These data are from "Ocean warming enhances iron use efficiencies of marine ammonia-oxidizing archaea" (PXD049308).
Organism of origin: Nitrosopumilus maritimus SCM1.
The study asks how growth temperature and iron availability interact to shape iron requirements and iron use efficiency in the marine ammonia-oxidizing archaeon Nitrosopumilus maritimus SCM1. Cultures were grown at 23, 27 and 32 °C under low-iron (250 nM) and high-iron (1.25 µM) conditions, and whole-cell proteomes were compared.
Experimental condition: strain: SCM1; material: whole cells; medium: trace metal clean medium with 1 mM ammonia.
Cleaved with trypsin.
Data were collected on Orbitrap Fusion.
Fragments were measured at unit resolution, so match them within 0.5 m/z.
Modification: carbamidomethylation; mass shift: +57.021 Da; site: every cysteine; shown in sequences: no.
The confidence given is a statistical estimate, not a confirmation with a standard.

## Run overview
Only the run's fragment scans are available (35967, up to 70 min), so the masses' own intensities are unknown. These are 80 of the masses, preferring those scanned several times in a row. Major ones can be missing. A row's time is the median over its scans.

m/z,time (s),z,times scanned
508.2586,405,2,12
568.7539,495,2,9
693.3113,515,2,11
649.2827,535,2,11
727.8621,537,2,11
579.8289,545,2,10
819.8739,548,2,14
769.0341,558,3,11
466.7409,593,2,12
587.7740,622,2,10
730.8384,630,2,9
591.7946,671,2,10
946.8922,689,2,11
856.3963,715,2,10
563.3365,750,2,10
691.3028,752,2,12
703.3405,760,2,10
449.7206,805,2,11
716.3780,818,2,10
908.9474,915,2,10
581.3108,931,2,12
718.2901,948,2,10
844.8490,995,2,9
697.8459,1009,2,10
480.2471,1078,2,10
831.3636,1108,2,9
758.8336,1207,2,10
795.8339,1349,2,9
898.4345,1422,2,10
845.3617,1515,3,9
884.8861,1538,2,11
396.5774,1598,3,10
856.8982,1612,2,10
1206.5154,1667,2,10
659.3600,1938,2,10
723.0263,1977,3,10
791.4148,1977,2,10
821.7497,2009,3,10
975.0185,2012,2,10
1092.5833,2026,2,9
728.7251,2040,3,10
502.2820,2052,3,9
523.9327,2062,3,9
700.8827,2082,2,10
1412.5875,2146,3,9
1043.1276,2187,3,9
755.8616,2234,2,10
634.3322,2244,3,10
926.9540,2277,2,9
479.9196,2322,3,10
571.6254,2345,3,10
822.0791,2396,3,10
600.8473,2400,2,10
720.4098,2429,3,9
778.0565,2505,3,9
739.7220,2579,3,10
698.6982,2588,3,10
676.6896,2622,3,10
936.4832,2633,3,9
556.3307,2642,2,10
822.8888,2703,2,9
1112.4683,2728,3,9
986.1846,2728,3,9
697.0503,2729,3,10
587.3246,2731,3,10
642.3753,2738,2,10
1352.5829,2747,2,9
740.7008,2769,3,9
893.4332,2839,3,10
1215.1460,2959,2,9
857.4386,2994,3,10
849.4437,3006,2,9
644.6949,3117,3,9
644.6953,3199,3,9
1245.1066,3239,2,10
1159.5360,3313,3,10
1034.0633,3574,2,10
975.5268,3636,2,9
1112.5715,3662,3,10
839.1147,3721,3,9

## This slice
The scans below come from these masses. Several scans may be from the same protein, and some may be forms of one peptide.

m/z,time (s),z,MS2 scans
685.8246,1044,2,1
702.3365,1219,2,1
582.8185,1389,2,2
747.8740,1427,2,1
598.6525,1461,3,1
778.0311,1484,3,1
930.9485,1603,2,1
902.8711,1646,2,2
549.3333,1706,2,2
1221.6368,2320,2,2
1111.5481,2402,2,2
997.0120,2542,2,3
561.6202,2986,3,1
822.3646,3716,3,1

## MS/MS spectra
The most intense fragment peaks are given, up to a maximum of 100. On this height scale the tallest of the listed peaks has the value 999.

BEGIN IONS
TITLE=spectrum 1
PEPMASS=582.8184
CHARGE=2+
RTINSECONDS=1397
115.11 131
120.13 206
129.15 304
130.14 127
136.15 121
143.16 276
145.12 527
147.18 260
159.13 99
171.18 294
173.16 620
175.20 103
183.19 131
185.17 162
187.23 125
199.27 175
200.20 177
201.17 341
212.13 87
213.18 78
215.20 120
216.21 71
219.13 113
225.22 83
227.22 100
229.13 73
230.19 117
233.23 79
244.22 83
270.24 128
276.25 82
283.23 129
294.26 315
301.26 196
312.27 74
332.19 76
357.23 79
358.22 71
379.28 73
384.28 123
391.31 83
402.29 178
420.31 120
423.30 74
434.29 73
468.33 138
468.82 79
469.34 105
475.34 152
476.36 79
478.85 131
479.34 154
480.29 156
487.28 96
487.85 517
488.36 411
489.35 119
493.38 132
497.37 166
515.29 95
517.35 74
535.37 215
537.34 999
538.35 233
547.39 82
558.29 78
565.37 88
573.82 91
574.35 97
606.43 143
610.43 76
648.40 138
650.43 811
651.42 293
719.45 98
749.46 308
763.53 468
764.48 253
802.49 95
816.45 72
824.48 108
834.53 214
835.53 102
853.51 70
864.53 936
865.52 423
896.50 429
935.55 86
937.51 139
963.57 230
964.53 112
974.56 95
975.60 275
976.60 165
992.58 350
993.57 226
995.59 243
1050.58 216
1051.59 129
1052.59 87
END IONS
Leading candidate: TAQTLIGGEFK (confidence 99%)
Peak labels: imm. F at 120.13; y1-18 at 129.15; a2 at 145.12; y1 at 147.18; b2 at 173.16; y2-18 at 276.25; b3-18 at 283.23; y2 at 294.26; b3 at 301.26; b4-18 at 384.28; b4 at 402.29; y3 at 423.30; y4 at 480.29; b5-18 at 497.37; b5 at 515.29; y5 at 537.34; y5 iso1 at 538.35; precursor-18^2+ at 573.82; b6-18 at 610.43; y6 at 650.43; y6 iso1 at 651.42; y7 at 763.53; y7 iso1 at 764.48; b9-18 at 853.51; y8 at 864.53; y8 iso1 at 865.52; y9-18 at 974.56; y9-17 at 975.60; y9-17 iso1 at 976.60; y9 at 992.58; y9 iso1 at 993.57

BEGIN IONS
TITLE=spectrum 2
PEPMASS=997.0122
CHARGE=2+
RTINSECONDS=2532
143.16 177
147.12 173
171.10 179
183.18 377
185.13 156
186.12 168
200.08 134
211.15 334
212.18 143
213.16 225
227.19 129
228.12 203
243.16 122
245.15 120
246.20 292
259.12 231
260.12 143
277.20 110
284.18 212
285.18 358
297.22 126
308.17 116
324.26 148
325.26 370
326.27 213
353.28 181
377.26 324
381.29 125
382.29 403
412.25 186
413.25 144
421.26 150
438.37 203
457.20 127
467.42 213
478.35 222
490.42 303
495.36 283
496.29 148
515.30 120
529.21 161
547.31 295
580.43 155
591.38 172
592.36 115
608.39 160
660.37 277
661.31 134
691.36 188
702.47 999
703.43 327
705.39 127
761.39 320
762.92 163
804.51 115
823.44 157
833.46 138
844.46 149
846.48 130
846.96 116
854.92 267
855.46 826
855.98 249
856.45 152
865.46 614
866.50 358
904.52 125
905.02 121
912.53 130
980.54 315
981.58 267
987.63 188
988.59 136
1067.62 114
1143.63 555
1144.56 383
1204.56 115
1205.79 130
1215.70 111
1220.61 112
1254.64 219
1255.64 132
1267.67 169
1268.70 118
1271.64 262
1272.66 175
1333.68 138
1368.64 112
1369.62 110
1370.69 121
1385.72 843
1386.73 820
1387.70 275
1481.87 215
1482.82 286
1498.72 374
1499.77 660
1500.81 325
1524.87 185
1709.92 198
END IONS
Leading candidate: GINPILNQYDYPDLMVK (confidence 99%)
Peak labels: a2 at 143.16; y1 at 147.12; b2 at 171.10; y2 at 246.20; b3 at 285.18; y3 at 377.26; b4 at 382.29; a5 at 467.42; b5-17 at 478.35; y4 at 490.42; b5 at 495.36; a6 at 580.43; b6-17 at 591.38; b6 at 608.39; y6 at 702.47; y6 iso1 at 703.43; b7-17 at 705.39; b8-17 at 833.46; y7 at 865.46; y7 iso1 at 866.50; y8 at 980.54; y9 at 1143.63; y9 iso1 at 1144.56; y10-17 at 1254.64; y10-17 iso1 at 1255.64; y10 at 1271.64; y10 iso1 at 1272.66; y11-17 at 1368.64; y11-17 iso1 at 1369.62; b12-18 at 1370.69; y11 at 1385.72; y11 iso1 at 1386.73; y12 at 1498.72

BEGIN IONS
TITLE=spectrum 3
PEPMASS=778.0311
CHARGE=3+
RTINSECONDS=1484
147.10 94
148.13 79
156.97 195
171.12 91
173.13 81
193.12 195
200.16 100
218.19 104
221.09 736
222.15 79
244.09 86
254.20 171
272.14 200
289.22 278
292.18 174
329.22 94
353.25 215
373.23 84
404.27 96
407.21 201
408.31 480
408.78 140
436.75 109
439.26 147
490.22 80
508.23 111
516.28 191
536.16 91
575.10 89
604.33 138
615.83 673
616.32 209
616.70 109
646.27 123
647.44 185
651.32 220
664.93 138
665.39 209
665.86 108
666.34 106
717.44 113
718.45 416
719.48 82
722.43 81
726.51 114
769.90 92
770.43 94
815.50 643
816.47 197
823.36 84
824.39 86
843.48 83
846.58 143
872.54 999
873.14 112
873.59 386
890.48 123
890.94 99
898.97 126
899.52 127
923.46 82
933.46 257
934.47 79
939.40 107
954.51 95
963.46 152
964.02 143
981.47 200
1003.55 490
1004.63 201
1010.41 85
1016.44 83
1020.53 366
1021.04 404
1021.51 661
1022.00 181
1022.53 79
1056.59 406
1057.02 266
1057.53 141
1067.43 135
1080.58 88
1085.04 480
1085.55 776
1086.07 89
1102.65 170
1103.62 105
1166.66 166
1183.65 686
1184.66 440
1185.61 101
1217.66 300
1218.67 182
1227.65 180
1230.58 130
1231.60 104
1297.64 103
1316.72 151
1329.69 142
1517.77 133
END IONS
Leading candidate: YGADEQQSHVDVMGPAMNIAAK (confidence 99%)
Peak labels: y1 at 147.10; a2 at 193.12; y2-18 at 200.16; y2 at 218.19; b2 at 221.09; y3 at 289.22; b3 at 292.18; b4 at 407.21; y8^2+ at 408.31; y9^2+ at 436.75; y5 at 516.28; b5 at 536.16; b11^2+ at 615.83; b6-18 at 646.27; y6 at 647.44; b12^2+ at 665.39; y7 at 718.45; y7 iso1 at 719.48; y8 at 815.50; y8 iso1 at 816.47; b16^2+ at 843.48; y9 at 872.54; y17^2+ at 898.97; y18^2+ at 963.46; y10 at 1003.55; y10 iso1 at 1004.63; b9 at 1016.44; y19^2+ at 1021.04; y20^2+ at 1056.59; y21^2+ at 1085.04; y11 at 1102.65; y11 iso1 at 1103.62; y12 at 1217.66; y12 iso1 at 1218.67; b11 at 1230.58; b11 iso1 at 1231.60; y13 at 1316.72; b12 at 1329.69; b14 at 1517.77

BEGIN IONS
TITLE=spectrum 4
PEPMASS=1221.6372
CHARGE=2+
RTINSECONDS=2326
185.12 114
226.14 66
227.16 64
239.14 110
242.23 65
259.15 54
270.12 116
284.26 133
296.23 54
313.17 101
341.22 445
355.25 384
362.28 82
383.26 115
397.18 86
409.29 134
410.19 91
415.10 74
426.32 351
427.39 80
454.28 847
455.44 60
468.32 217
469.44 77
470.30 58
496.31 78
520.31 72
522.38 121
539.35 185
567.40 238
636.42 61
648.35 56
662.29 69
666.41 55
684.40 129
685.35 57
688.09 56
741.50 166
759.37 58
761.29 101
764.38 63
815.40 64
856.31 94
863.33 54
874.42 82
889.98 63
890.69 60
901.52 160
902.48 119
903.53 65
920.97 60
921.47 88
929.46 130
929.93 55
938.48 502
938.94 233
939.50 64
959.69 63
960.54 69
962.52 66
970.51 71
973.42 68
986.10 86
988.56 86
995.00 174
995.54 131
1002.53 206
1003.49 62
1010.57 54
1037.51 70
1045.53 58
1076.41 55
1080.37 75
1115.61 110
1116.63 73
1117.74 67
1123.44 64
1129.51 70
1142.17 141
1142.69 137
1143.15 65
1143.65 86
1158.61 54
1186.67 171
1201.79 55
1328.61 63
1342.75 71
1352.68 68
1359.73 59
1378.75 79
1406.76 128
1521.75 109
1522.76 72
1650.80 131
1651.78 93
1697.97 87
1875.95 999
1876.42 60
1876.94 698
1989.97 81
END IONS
Leading candidate: LAVGIIPQEDGYALTCGPPETIK (confidence 99%)
Peak labels: b2 at 185.12; y2-18 at 242.23; b3 at 284.26; a4 at 313.17; b4 at 341.22; a5 at 426.32; b5 at 454.28; b5 iso1 at 455.44; a6 at 539.35; b6 at 567.40; a7 at 636.42; y6 at 684.40; y6 iso1 at 685.35; y7 at 741.50; y14^2+ at 761.29; y16^2+ at 889.98; y8 at 901.52; b9 at 921.47; y17-18^2+ at 929.46; y17^2+ at 938.48; y18-18^2+ at 986.10; y18^2+ at 995.00; y9 at 1002.53; y9 iso1 at 1003.49; y10 at 1115.61; y10 iso1 at 1116.63; y11 at 1186.67; y13 at 1406.76; y14 at 1521.75; y14 iso1 at 1522.76; y15 at 1650.80; y15 iso1 at 1651.78; y17 at 1875.95

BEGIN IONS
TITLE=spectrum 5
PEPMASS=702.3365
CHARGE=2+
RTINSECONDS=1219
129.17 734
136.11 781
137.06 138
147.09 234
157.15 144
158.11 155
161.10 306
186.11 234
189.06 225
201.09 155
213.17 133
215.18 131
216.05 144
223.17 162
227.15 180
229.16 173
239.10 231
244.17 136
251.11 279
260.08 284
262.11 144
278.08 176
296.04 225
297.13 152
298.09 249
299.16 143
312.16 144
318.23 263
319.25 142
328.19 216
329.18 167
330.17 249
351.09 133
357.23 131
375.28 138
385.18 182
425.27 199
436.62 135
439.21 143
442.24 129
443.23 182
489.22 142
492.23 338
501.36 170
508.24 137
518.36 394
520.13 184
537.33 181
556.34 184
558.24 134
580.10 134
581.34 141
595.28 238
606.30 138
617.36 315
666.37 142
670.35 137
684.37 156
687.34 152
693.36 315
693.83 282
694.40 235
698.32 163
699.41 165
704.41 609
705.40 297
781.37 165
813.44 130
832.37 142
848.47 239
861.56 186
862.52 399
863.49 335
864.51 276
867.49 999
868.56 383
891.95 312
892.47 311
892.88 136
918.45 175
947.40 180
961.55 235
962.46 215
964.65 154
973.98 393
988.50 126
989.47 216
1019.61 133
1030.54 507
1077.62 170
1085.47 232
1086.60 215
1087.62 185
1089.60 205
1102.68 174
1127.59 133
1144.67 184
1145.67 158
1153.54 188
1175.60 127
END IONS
Leading candidate: GMANYYSVTVNGK (confidence 99%)
Peak labels: y1-18 at 129.17; imm. Y at 136.11; y1 at 147.09; a2 at 161.10; y2-18 at 186.11; b2 at 189.06; b3 at 260.08; y3 at 318.23; b4-17 at 357.23; y5 at 518.36; b5-17 at 520.13; b5 at 537.33; y6 at 617.36; precursor-18^2+ at 693.36; y7 at 704.41; y7 iso1 at 705.40; y8 at 867.49; y8 iso1 at 868.56; y9 at 1030.54; y10-17 at 1127.59; y10 at 1144.67; y10 iso1 at 1145.67

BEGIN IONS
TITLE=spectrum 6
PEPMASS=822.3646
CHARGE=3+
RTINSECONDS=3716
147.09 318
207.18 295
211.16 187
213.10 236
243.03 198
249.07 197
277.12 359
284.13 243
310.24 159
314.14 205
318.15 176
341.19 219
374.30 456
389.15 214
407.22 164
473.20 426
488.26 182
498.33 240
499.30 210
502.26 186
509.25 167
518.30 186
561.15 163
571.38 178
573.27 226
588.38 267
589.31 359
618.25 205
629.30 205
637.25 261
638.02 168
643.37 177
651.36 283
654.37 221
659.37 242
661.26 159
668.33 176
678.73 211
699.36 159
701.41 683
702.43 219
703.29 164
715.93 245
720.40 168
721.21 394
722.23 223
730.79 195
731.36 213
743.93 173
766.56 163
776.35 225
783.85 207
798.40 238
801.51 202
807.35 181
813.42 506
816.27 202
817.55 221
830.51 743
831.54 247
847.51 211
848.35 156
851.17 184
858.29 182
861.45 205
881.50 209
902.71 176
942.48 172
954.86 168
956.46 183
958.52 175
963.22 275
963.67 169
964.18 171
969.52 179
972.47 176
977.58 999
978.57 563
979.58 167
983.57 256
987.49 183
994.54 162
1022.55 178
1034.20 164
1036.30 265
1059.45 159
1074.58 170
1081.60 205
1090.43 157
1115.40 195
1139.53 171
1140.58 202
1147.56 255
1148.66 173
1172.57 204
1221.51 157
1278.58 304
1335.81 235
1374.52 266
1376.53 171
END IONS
Leading candidate: DAQNVPDTSMNEVSHATVCFSR (confidence 70%)
Peak labels: y5 at 668.33; b13^2+ at 701.41; y17^2+ at 969.52; y8 at 977.58; y8 iso1 at 978.57; b10 at 1059.45

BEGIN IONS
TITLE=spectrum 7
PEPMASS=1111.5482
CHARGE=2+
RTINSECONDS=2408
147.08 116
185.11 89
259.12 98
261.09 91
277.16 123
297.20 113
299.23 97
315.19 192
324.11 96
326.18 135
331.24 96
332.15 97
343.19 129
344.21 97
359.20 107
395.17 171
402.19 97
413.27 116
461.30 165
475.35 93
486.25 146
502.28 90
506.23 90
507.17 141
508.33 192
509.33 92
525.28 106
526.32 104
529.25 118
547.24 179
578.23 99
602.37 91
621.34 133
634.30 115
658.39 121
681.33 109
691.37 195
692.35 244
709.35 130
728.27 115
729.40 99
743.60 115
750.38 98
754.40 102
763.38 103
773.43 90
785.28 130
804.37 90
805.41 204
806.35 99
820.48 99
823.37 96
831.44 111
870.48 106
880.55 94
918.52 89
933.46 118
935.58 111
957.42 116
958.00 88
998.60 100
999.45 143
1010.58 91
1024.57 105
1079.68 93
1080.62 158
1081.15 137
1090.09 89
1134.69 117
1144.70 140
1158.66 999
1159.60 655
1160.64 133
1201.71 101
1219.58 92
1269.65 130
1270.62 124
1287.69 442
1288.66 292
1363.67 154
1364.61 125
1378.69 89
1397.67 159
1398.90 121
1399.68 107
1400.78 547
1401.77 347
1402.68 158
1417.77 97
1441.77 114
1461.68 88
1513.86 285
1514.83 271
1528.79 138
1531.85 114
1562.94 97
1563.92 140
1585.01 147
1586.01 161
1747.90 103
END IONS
Leading candidate: NSICYAIIEPQGIEMVDAAK (confidence 99%)
Peak labels: y1 at 147.08; b2-17 at 185.11; b3-18 at 297.20; b3 at 315.19; b4 at 475.35; b5-17 at 621.34; y6 at 634.30; a6 at 681.33; b6-18 at 691.37; b6-17 at 692.35; b6 at 709.35; y7 at 763.38; b7-18 at 804.37; b7-17 at 805.41; b7-17 iso1 at 806.35; b8-17 at 918.52; y9 at 933.46; b8 at 935.58; y11 at 1158.66; y11 iso1 at 1159.60; y12-18 at 1269.65; y12 at 1287.69; y12 iso1 at 1288.66; y13 at 1400.78; y13 iso1 at 1401.77; b13-18 at 1441.77; y14 at 1513.86; y14 iso1 at 1514.83; y15 at 1585.01; y15 iso1 at 1586.01; y16 at 1747.90

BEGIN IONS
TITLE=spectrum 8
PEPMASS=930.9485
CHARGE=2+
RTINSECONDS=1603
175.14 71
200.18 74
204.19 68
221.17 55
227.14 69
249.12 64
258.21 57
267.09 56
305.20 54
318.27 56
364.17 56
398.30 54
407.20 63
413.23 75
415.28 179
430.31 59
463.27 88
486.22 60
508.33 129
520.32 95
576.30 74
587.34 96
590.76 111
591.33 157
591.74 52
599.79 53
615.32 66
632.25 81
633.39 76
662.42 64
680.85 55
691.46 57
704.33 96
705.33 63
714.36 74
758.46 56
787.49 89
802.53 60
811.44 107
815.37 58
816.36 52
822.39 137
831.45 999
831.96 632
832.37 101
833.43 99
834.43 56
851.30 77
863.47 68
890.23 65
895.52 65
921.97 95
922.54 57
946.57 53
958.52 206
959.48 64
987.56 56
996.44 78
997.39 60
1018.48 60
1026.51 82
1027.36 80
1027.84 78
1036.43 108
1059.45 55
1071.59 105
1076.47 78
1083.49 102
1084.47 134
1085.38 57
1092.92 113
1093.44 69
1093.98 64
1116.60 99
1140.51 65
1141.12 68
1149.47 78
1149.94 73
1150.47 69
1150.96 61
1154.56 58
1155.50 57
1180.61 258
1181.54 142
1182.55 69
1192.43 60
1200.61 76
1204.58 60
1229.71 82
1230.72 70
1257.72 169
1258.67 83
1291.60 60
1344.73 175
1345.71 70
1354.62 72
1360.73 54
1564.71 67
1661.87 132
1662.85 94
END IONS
Leading candidate: TFDHMIESAEITAPNGK (confidence 90%)
Peak labels: y2 at 204.19; a2 at 221.17; b2 at 249.12; y3 at 318.27; b3 at 364.17; y4-17 at 398.30; y4 at 415.28; y5 at 486.22; y6 at 587.34; b5 at 632.25; y13^2+ at 680.85; y8-18 at 811.44; precursor-18^2+ at 921.97; y10 at 987.56; y11 at 1116.60; y12 at 1229.71; y12 iso1 at 1230.72; y13 at 1360.73

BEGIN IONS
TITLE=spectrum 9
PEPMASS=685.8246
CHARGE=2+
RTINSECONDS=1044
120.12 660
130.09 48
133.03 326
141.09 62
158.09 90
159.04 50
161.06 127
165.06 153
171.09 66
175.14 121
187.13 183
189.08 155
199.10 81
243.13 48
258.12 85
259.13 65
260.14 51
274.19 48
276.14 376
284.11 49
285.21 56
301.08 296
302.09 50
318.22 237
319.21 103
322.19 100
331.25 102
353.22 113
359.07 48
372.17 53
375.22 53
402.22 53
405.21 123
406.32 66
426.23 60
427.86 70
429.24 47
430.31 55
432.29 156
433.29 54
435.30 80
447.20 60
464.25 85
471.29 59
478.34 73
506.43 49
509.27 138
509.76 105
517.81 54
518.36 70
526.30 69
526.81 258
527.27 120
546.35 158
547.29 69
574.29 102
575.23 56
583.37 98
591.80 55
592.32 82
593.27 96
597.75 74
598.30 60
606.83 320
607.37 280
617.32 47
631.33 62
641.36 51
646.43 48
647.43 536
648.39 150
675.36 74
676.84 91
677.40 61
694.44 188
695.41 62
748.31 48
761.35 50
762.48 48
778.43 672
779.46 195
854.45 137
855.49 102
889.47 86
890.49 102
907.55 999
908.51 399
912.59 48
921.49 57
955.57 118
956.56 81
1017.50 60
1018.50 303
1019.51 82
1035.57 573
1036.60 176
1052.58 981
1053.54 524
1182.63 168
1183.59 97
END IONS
Leading candidate: TSFQEMTNTGVR (confidence 99%)
Peak labels: imm. F at 120.12; a2 at 161.06; b2-18 at 171.09; y1 at 175.14; b2 at 189.08; y2 at 274.19; b3-18 at 318.22; y3 at 331.25; y4 at 432.29; y4 iso1 at 433.29; b4-17 at 447.20; b4 at 464.25; y9^2+ at 518.36; y5 at 546.35; y5 iso1 at 547.29; y10^2+ at 591.80; b5 at 593.27; y6 at 647.43; y6 iso1 at 648.39; precursor-18^2+ at 676.84; y7-17 at 761.35; y7 at 778.43; y7 iso1 at 779.46; y8-18 at 889.47; y8-17 at 890.49; y8 at 907.55; y8 iso1 at 908.51; b8-18 at 921.49; y9-18 at 1017.50; y9-17 at 1018.50; y9-17 iso1 at 1019.51; y9 at 1035.57; y9 iso1 at 1036.60; y10 at 1182.63; y10 iso1 at 1183.59

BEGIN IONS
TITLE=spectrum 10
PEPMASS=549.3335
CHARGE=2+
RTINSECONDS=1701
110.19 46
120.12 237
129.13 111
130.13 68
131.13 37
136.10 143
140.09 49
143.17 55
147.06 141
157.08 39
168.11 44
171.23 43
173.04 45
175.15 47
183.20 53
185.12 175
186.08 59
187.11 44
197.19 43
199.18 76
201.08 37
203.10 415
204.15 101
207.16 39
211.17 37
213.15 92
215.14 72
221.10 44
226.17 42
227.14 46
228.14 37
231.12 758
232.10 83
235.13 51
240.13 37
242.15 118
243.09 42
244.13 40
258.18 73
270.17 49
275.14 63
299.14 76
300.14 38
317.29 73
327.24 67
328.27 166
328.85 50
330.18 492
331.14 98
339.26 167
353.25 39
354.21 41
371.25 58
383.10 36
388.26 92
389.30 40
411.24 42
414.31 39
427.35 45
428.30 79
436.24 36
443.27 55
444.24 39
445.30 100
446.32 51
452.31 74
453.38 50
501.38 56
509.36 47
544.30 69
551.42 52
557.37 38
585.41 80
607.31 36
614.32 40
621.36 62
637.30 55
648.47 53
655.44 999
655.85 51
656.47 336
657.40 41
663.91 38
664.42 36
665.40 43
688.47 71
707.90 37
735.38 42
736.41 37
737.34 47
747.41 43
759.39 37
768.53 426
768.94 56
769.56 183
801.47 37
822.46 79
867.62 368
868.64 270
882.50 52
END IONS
Leading candidate: TEVLPIQLGK (confidence 99%)
Peak labels: y1-18 at 129.13; y1 at 147.06; a2 at 203.10; y2 at 204.15; b2-18 at 213.15; b2 at 231.12; y3 at 317.29; y6^2+ at 328.27; b3 at 330.18; y4-17 at 428.30; b4 at 443.27; y4 at 445.30; y6 at 655.44; y7 at 768.53; y8 at 867.62

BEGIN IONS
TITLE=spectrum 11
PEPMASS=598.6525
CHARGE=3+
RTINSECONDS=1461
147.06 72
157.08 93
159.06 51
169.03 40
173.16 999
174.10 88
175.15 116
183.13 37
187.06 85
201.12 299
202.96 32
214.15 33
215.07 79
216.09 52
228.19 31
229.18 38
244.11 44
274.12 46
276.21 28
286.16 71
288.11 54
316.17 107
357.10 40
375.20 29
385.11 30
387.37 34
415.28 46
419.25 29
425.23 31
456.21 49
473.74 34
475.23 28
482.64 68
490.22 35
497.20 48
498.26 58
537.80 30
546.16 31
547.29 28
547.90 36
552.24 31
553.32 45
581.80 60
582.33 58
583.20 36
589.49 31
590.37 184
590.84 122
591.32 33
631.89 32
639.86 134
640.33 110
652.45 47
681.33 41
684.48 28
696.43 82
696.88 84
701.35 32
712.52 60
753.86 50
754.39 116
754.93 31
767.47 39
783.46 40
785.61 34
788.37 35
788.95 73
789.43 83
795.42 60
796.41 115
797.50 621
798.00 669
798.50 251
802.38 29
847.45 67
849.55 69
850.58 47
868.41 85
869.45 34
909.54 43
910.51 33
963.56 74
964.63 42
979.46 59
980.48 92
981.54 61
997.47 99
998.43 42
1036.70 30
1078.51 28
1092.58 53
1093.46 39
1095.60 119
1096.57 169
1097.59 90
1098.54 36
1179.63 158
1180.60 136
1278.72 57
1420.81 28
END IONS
Leading candidate: TVSDIVSENHDPIIVR (confidence 99%)
Peak labels: y1-18 at 157.08; a2 at 173.16; y1 at 175.15; b2-18 at 183.13; b2 at 201.12; y2 at 274.12; b3 at 288.11; y3 at 387.37; b5-18 at 498.26; y10^2+ or b11-18^2+ at 590.37; y11^2+ at 639.86; y12^2+ at 696.88; y6 at 712.52; y13^2+ at 754.39; y14^2+ at 797.50; y7 at 849.55; y7 iso1 at 850.58; y8 at 963.56; y8 iso1 at 964.63; y9 at 1092.58; y9 iso1 at 1093.46; y10 at 1179.63; y10 iso1 at 1180.60; y11 at 1278.72

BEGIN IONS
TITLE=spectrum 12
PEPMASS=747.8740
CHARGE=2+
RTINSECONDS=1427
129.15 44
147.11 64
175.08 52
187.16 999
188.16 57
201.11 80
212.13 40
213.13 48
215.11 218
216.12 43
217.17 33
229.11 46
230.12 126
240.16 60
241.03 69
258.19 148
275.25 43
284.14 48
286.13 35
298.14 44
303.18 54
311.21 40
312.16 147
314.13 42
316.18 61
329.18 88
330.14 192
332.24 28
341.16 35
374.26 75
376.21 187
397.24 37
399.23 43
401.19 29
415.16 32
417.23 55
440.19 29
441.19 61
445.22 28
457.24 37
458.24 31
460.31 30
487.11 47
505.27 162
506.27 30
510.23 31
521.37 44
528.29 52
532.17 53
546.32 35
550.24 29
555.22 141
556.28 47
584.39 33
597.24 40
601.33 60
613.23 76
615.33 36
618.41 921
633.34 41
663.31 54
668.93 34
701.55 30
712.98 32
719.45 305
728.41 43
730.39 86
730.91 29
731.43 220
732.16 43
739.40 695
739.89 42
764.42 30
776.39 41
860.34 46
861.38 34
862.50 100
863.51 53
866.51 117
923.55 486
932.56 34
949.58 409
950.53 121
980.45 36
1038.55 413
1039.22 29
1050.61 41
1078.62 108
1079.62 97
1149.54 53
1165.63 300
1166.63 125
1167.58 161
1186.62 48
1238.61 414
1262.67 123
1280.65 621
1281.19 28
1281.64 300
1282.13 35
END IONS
Leading candidate: TLDSESMILETQK (confidence 99%)
Peak labels: y1-18 at 129.15; y1 at 147.11; a2 at 187.16; b2 at 215.11; y2-17 at 258.19; y2 at 275.25; b3-18 at 312.16; b3 at 330.14; y3 at 376.21; b4-18 at 399.23; b4 at 417.23; y4 at 505.27; y4 iso1 at 506.27; b5-18 at 528.29; b5 at 546.32; y5-17 at 601.33; b6-18 at 615.33; y5 at 618.41; b6 at 633.34; y6 at 731.43; b7 at 764.42; y7 at 862.50; y7 iso1 at 863.51; y8-17 at 932.56; y8 at 949.58; y8 iso1 at 950.53; y9 at 1078.62; y10 at 1165.63; y10 iso1 at 1166.63; y11-18 at 1262.67; y11 at 1280.65

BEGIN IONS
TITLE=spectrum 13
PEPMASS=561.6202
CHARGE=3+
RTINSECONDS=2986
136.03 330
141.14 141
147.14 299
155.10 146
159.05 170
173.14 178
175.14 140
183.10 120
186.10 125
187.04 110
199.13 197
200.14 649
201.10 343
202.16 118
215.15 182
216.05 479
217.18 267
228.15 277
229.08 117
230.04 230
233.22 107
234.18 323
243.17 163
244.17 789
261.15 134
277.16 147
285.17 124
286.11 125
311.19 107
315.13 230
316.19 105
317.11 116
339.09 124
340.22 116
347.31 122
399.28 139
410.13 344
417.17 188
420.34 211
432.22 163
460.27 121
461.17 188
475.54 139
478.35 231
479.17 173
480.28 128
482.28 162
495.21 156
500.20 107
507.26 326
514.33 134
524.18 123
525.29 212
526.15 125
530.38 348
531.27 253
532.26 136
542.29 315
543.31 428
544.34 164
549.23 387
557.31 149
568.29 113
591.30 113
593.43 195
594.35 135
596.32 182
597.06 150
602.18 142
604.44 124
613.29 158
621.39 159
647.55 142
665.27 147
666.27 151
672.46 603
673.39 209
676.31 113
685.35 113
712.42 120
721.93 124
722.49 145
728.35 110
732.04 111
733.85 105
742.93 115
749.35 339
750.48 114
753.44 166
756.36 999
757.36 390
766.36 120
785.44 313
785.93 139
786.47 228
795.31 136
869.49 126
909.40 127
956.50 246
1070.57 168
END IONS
Leading candidate: NITNVANSLYDMISK (confidence 99%)
Peak labels: imm. Y at 136.03; y1 at 147.14; a2 at 200.14; b2 at 228.15; y2 at 234.18; b3-18 at 311.19; y3 at 347.31; y4-18 at 460.27; y4 at 478.35; a5 at 514.33; b5-17 at 525.29; b5 at 542.29; y5 at 593.43; b6-17 at 596.32; b6 at 613.29; y13^2+ at 728.35; y6 at 756.36; y6 iso1 at 757.36; y7 at 869.49; y8 at 956.50; y9 at 1070.57

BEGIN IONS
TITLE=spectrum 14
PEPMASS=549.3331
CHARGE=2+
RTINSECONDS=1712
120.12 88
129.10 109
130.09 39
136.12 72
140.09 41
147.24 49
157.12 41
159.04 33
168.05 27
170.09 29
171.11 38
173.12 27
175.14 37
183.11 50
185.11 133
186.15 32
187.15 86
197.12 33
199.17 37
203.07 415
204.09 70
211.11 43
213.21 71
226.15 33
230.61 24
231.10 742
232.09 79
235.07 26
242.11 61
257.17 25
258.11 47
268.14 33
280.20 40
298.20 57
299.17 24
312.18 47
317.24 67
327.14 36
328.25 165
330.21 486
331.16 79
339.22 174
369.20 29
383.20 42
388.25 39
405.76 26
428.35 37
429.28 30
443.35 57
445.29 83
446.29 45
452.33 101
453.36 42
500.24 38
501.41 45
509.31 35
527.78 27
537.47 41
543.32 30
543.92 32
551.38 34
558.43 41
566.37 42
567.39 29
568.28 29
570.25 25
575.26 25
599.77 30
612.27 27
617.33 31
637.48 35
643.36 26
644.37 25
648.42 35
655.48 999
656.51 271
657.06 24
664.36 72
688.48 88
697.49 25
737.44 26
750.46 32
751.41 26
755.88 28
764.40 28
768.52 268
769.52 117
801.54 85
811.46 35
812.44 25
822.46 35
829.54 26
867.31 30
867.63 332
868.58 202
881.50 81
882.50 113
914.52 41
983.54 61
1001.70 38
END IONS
The same precursor as scan 10 and at about the same time. Recurring here: that scan's b4, y1, y3, y4, y6, y6^2+, y7 and y8.
Leading candidate: TEVLPIQLGK (confidence 99%)
Peak labels: y1-18 at 129.10; y1 at 147.24; y2-17 at 187.15; a2 at 203.07; b2-18 at 213.21; b2 at 231.10; b3-18 at 312.18; y3 at 317.24; y6^2+ at 328.25; b3 at 330.21; b4 at 443.35; y4 at 445.29; y5 at 558.43; y6 at 655.48; y6 iso1 at 656.51; b7-17 at 764.40; y7 at 768.52; y7 iso1 at 769.52; y8 at 867.63; y8 iso1 at 868.58

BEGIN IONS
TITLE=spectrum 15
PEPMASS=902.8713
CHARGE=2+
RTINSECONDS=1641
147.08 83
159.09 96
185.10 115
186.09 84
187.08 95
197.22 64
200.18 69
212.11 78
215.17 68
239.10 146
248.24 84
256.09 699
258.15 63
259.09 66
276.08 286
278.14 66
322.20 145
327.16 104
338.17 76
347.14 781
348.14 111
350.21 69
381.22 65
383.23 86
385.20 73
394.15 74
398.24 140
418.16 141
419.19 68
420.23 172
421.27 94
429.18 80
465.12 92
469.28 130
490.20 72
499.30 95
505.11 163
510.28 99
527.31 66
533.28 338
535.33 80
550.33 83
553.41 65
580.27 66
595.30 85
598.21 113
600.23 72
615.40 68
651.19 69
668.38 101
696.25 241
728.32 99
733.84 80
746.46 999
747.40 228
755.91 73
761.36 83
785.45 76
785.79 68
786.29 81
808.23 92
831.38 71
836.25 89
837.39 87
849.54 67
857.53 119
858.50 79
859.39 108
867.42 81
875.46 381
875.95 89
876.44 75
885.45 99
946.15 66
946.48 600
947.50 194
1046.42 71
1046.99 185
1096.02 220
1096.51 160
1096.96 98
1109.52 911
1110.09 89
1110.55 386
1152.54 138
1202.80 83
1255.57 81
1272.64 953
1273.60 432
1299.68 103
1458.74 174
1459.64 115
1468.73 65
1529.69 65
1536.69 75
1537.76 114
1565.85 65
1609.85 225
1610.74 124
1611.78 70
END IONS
Leading candidate: DCAWYYAEPNDAAMK (confidence 99%)
Peak labels: y1 at 147.08; imm. W at 159.09; a2 at 248.24; b2-18 at 258.15; b2-17 at 259.09; b2 at 276.08; y2 at 278.14; b3 at 347.14; y4 at 420.23; b4 at 533.28; y5 at 535.33; a5 at 668.38; b5 at 696.25; y7 at 746.46; y7 iso1 at 747.40; a6 at 831.38; b6 at 859.39; y8 at 875.46; y9 at 946.48; y9 iso1 at 947.50; y10 at 1109.52; y11-17 at 1255.57; y11 at 1272.64; y11 iso1 at 1273.60; y12 at 1458.74; y12 iso1 at 1459.64; y13 at 1529.69

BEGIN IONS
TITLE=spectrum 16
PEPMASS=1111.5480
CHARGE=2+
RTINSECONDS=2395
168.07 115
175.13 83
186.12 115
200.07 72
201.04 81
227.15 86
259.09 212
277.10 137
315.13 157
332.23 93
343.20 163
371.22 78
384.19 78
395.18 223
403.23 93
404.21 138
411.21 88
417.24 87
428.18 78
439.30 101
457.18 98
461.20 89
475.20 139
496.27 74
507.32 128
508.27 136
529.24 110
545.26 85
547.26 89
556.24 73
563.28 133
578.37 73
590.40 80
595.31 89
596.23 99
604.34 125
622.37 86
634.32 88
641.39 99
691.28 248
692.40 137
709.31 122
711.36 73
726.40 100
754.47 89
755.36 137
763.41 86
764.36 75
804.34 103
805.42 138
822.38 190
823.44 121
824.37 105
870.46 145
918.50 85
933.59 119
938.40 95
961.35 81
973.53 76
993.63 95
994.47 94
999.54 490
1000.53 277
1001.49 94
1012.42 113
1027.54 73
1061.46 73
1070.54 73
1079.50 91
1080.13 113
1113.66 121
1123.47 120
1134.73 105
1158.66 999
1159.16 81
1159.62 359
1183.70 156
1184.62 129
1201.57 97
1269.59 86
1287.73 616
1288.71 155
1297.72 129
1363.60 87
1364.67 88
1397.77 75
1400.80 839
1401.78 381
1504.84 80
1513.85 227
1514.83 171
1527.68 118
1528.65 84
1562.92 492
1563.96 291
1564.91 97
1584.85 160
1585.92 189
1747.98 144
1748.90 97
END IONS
The same precursor as scan 7 and at about the same time. Shared peaks include scan 7's y7, y9, y11, y12, y13, y14, y15 and y16.
Leading candidate: NSICYAIIEPQGIEMVDAAK (confidence 99%)
Peak labels: y2-18 at 200.07; b3 at 315.13; y4 at 404.21; b4-18 at 457.18; b4 at 475.20; y6 at 634.32; b6-18 at 691.28; b6 at 709.31; y7 at 763.41; b7-18 at 804.34; b7-17 at 805.42; b7 at 822.38; b7 iso1 at 823.44; b8-17 at 918.50; y9 at 933.59; y10 at 1061.46; y11 at 1158.66; y12 at 1287.73; y12 iso1 at 1288.71; y13 at 1400.80; y13 iso1 at 1401.78; y14 at 1513.85; y14 iso1 at 1514.83; y15 at 1584.85; y15 iso1 at 1585.92; y16 at 1747.98; y16 iso1 at 1748.90

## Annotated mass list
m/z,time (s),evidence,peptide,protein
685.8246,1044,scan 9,TSFQEMTNTGVR,Dehydrogenase (Flavoprotein)-like protein (A9A5W1)
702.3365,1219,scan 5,GMANYYSVTVNGK,DUF427 domain-containing protein (A9A5G7)
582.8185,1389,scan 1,TAQTLIGGEFK,Dehydrogenase (Flavoprotein)-like protein (A9A5W1)
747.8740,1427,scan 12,TLDSESMILETQK,Adenylate/guanylate cyclase (A9A1B1)
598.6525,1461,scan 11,TVSDIVSENHDPIIVR,NFACT RNA-binding domain-containing protein (A9A546)
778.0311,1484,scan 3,YGADEQQSHVDVMGPAMNIAAK,Adenylate/guanylate cyclase (A9A1B1)
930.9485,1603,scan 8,TFDHMIESAEITAPNGK,Dehydrogenase (Flavoprotein)-like protein (A9A5W1)
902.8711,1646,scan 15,DCAWYYAEPNDAAMK,DUF427 domain-containing protein (A9A5G7)
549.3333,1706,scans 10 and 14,TEVLPIQLGK,NFACT RNA-binding domain-containing protein (A9A546)
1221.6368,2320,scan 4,LAVGIIPQEDGYALTCGPPETIK,NFACT RNA-binding domain-containing protein (A9A546)
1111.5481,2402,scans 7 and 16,NSICYAIIEPQGIEMVDAAK,NFACT RNA-binding domain-containing protein (A9A546)
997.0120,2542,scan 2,GINPILNQYDYPDLMVK,Adenylate/guanylate cyclase (A9A1B1)
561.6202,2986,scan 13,NITNVANSLYDMISK,NFACT RNA-binding domain-containing protein (A9A546)
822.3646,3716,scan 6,DAQNVPDTSMNEVSHATVCFSR (uncertain),"NFACT RNA-binding domain-containing protein (A9A546), if the peptide is right"

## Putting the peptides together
- Scans 1, 8 and 9: 3 peptides of Dehydrogenase (Flavoprotein)-like protein (Nmar_1220, A9A5W1). These scans cover residues 63-79, 117-128 and 364-374 of its 378 residues.
- Scans 2, 3 and 12: 3 peptides of Adenylate/guanylate cyclase (Nmar_0850, A9A1B1). These scans cover residues 44-56, 172-188 and 201-222 of its 278 residues.
- Scans 4, 7, 10, 11, 13, 14 and 16: 5 peptides of NFACT RNA-binding domain-containing protein (Nmar_0055, A9A546). These scans cover residues 227-242, 246-255, 317-331, 556-578 and 580-599 of its 652 residues. Scan 6 may belong here too.
- Scans 5 and 15: 2 peptides of DUF427 domain-containing protein (Nmar_0782, A9A5G7). These scans cover residues 48-60 and 64-78 of its 92 residues.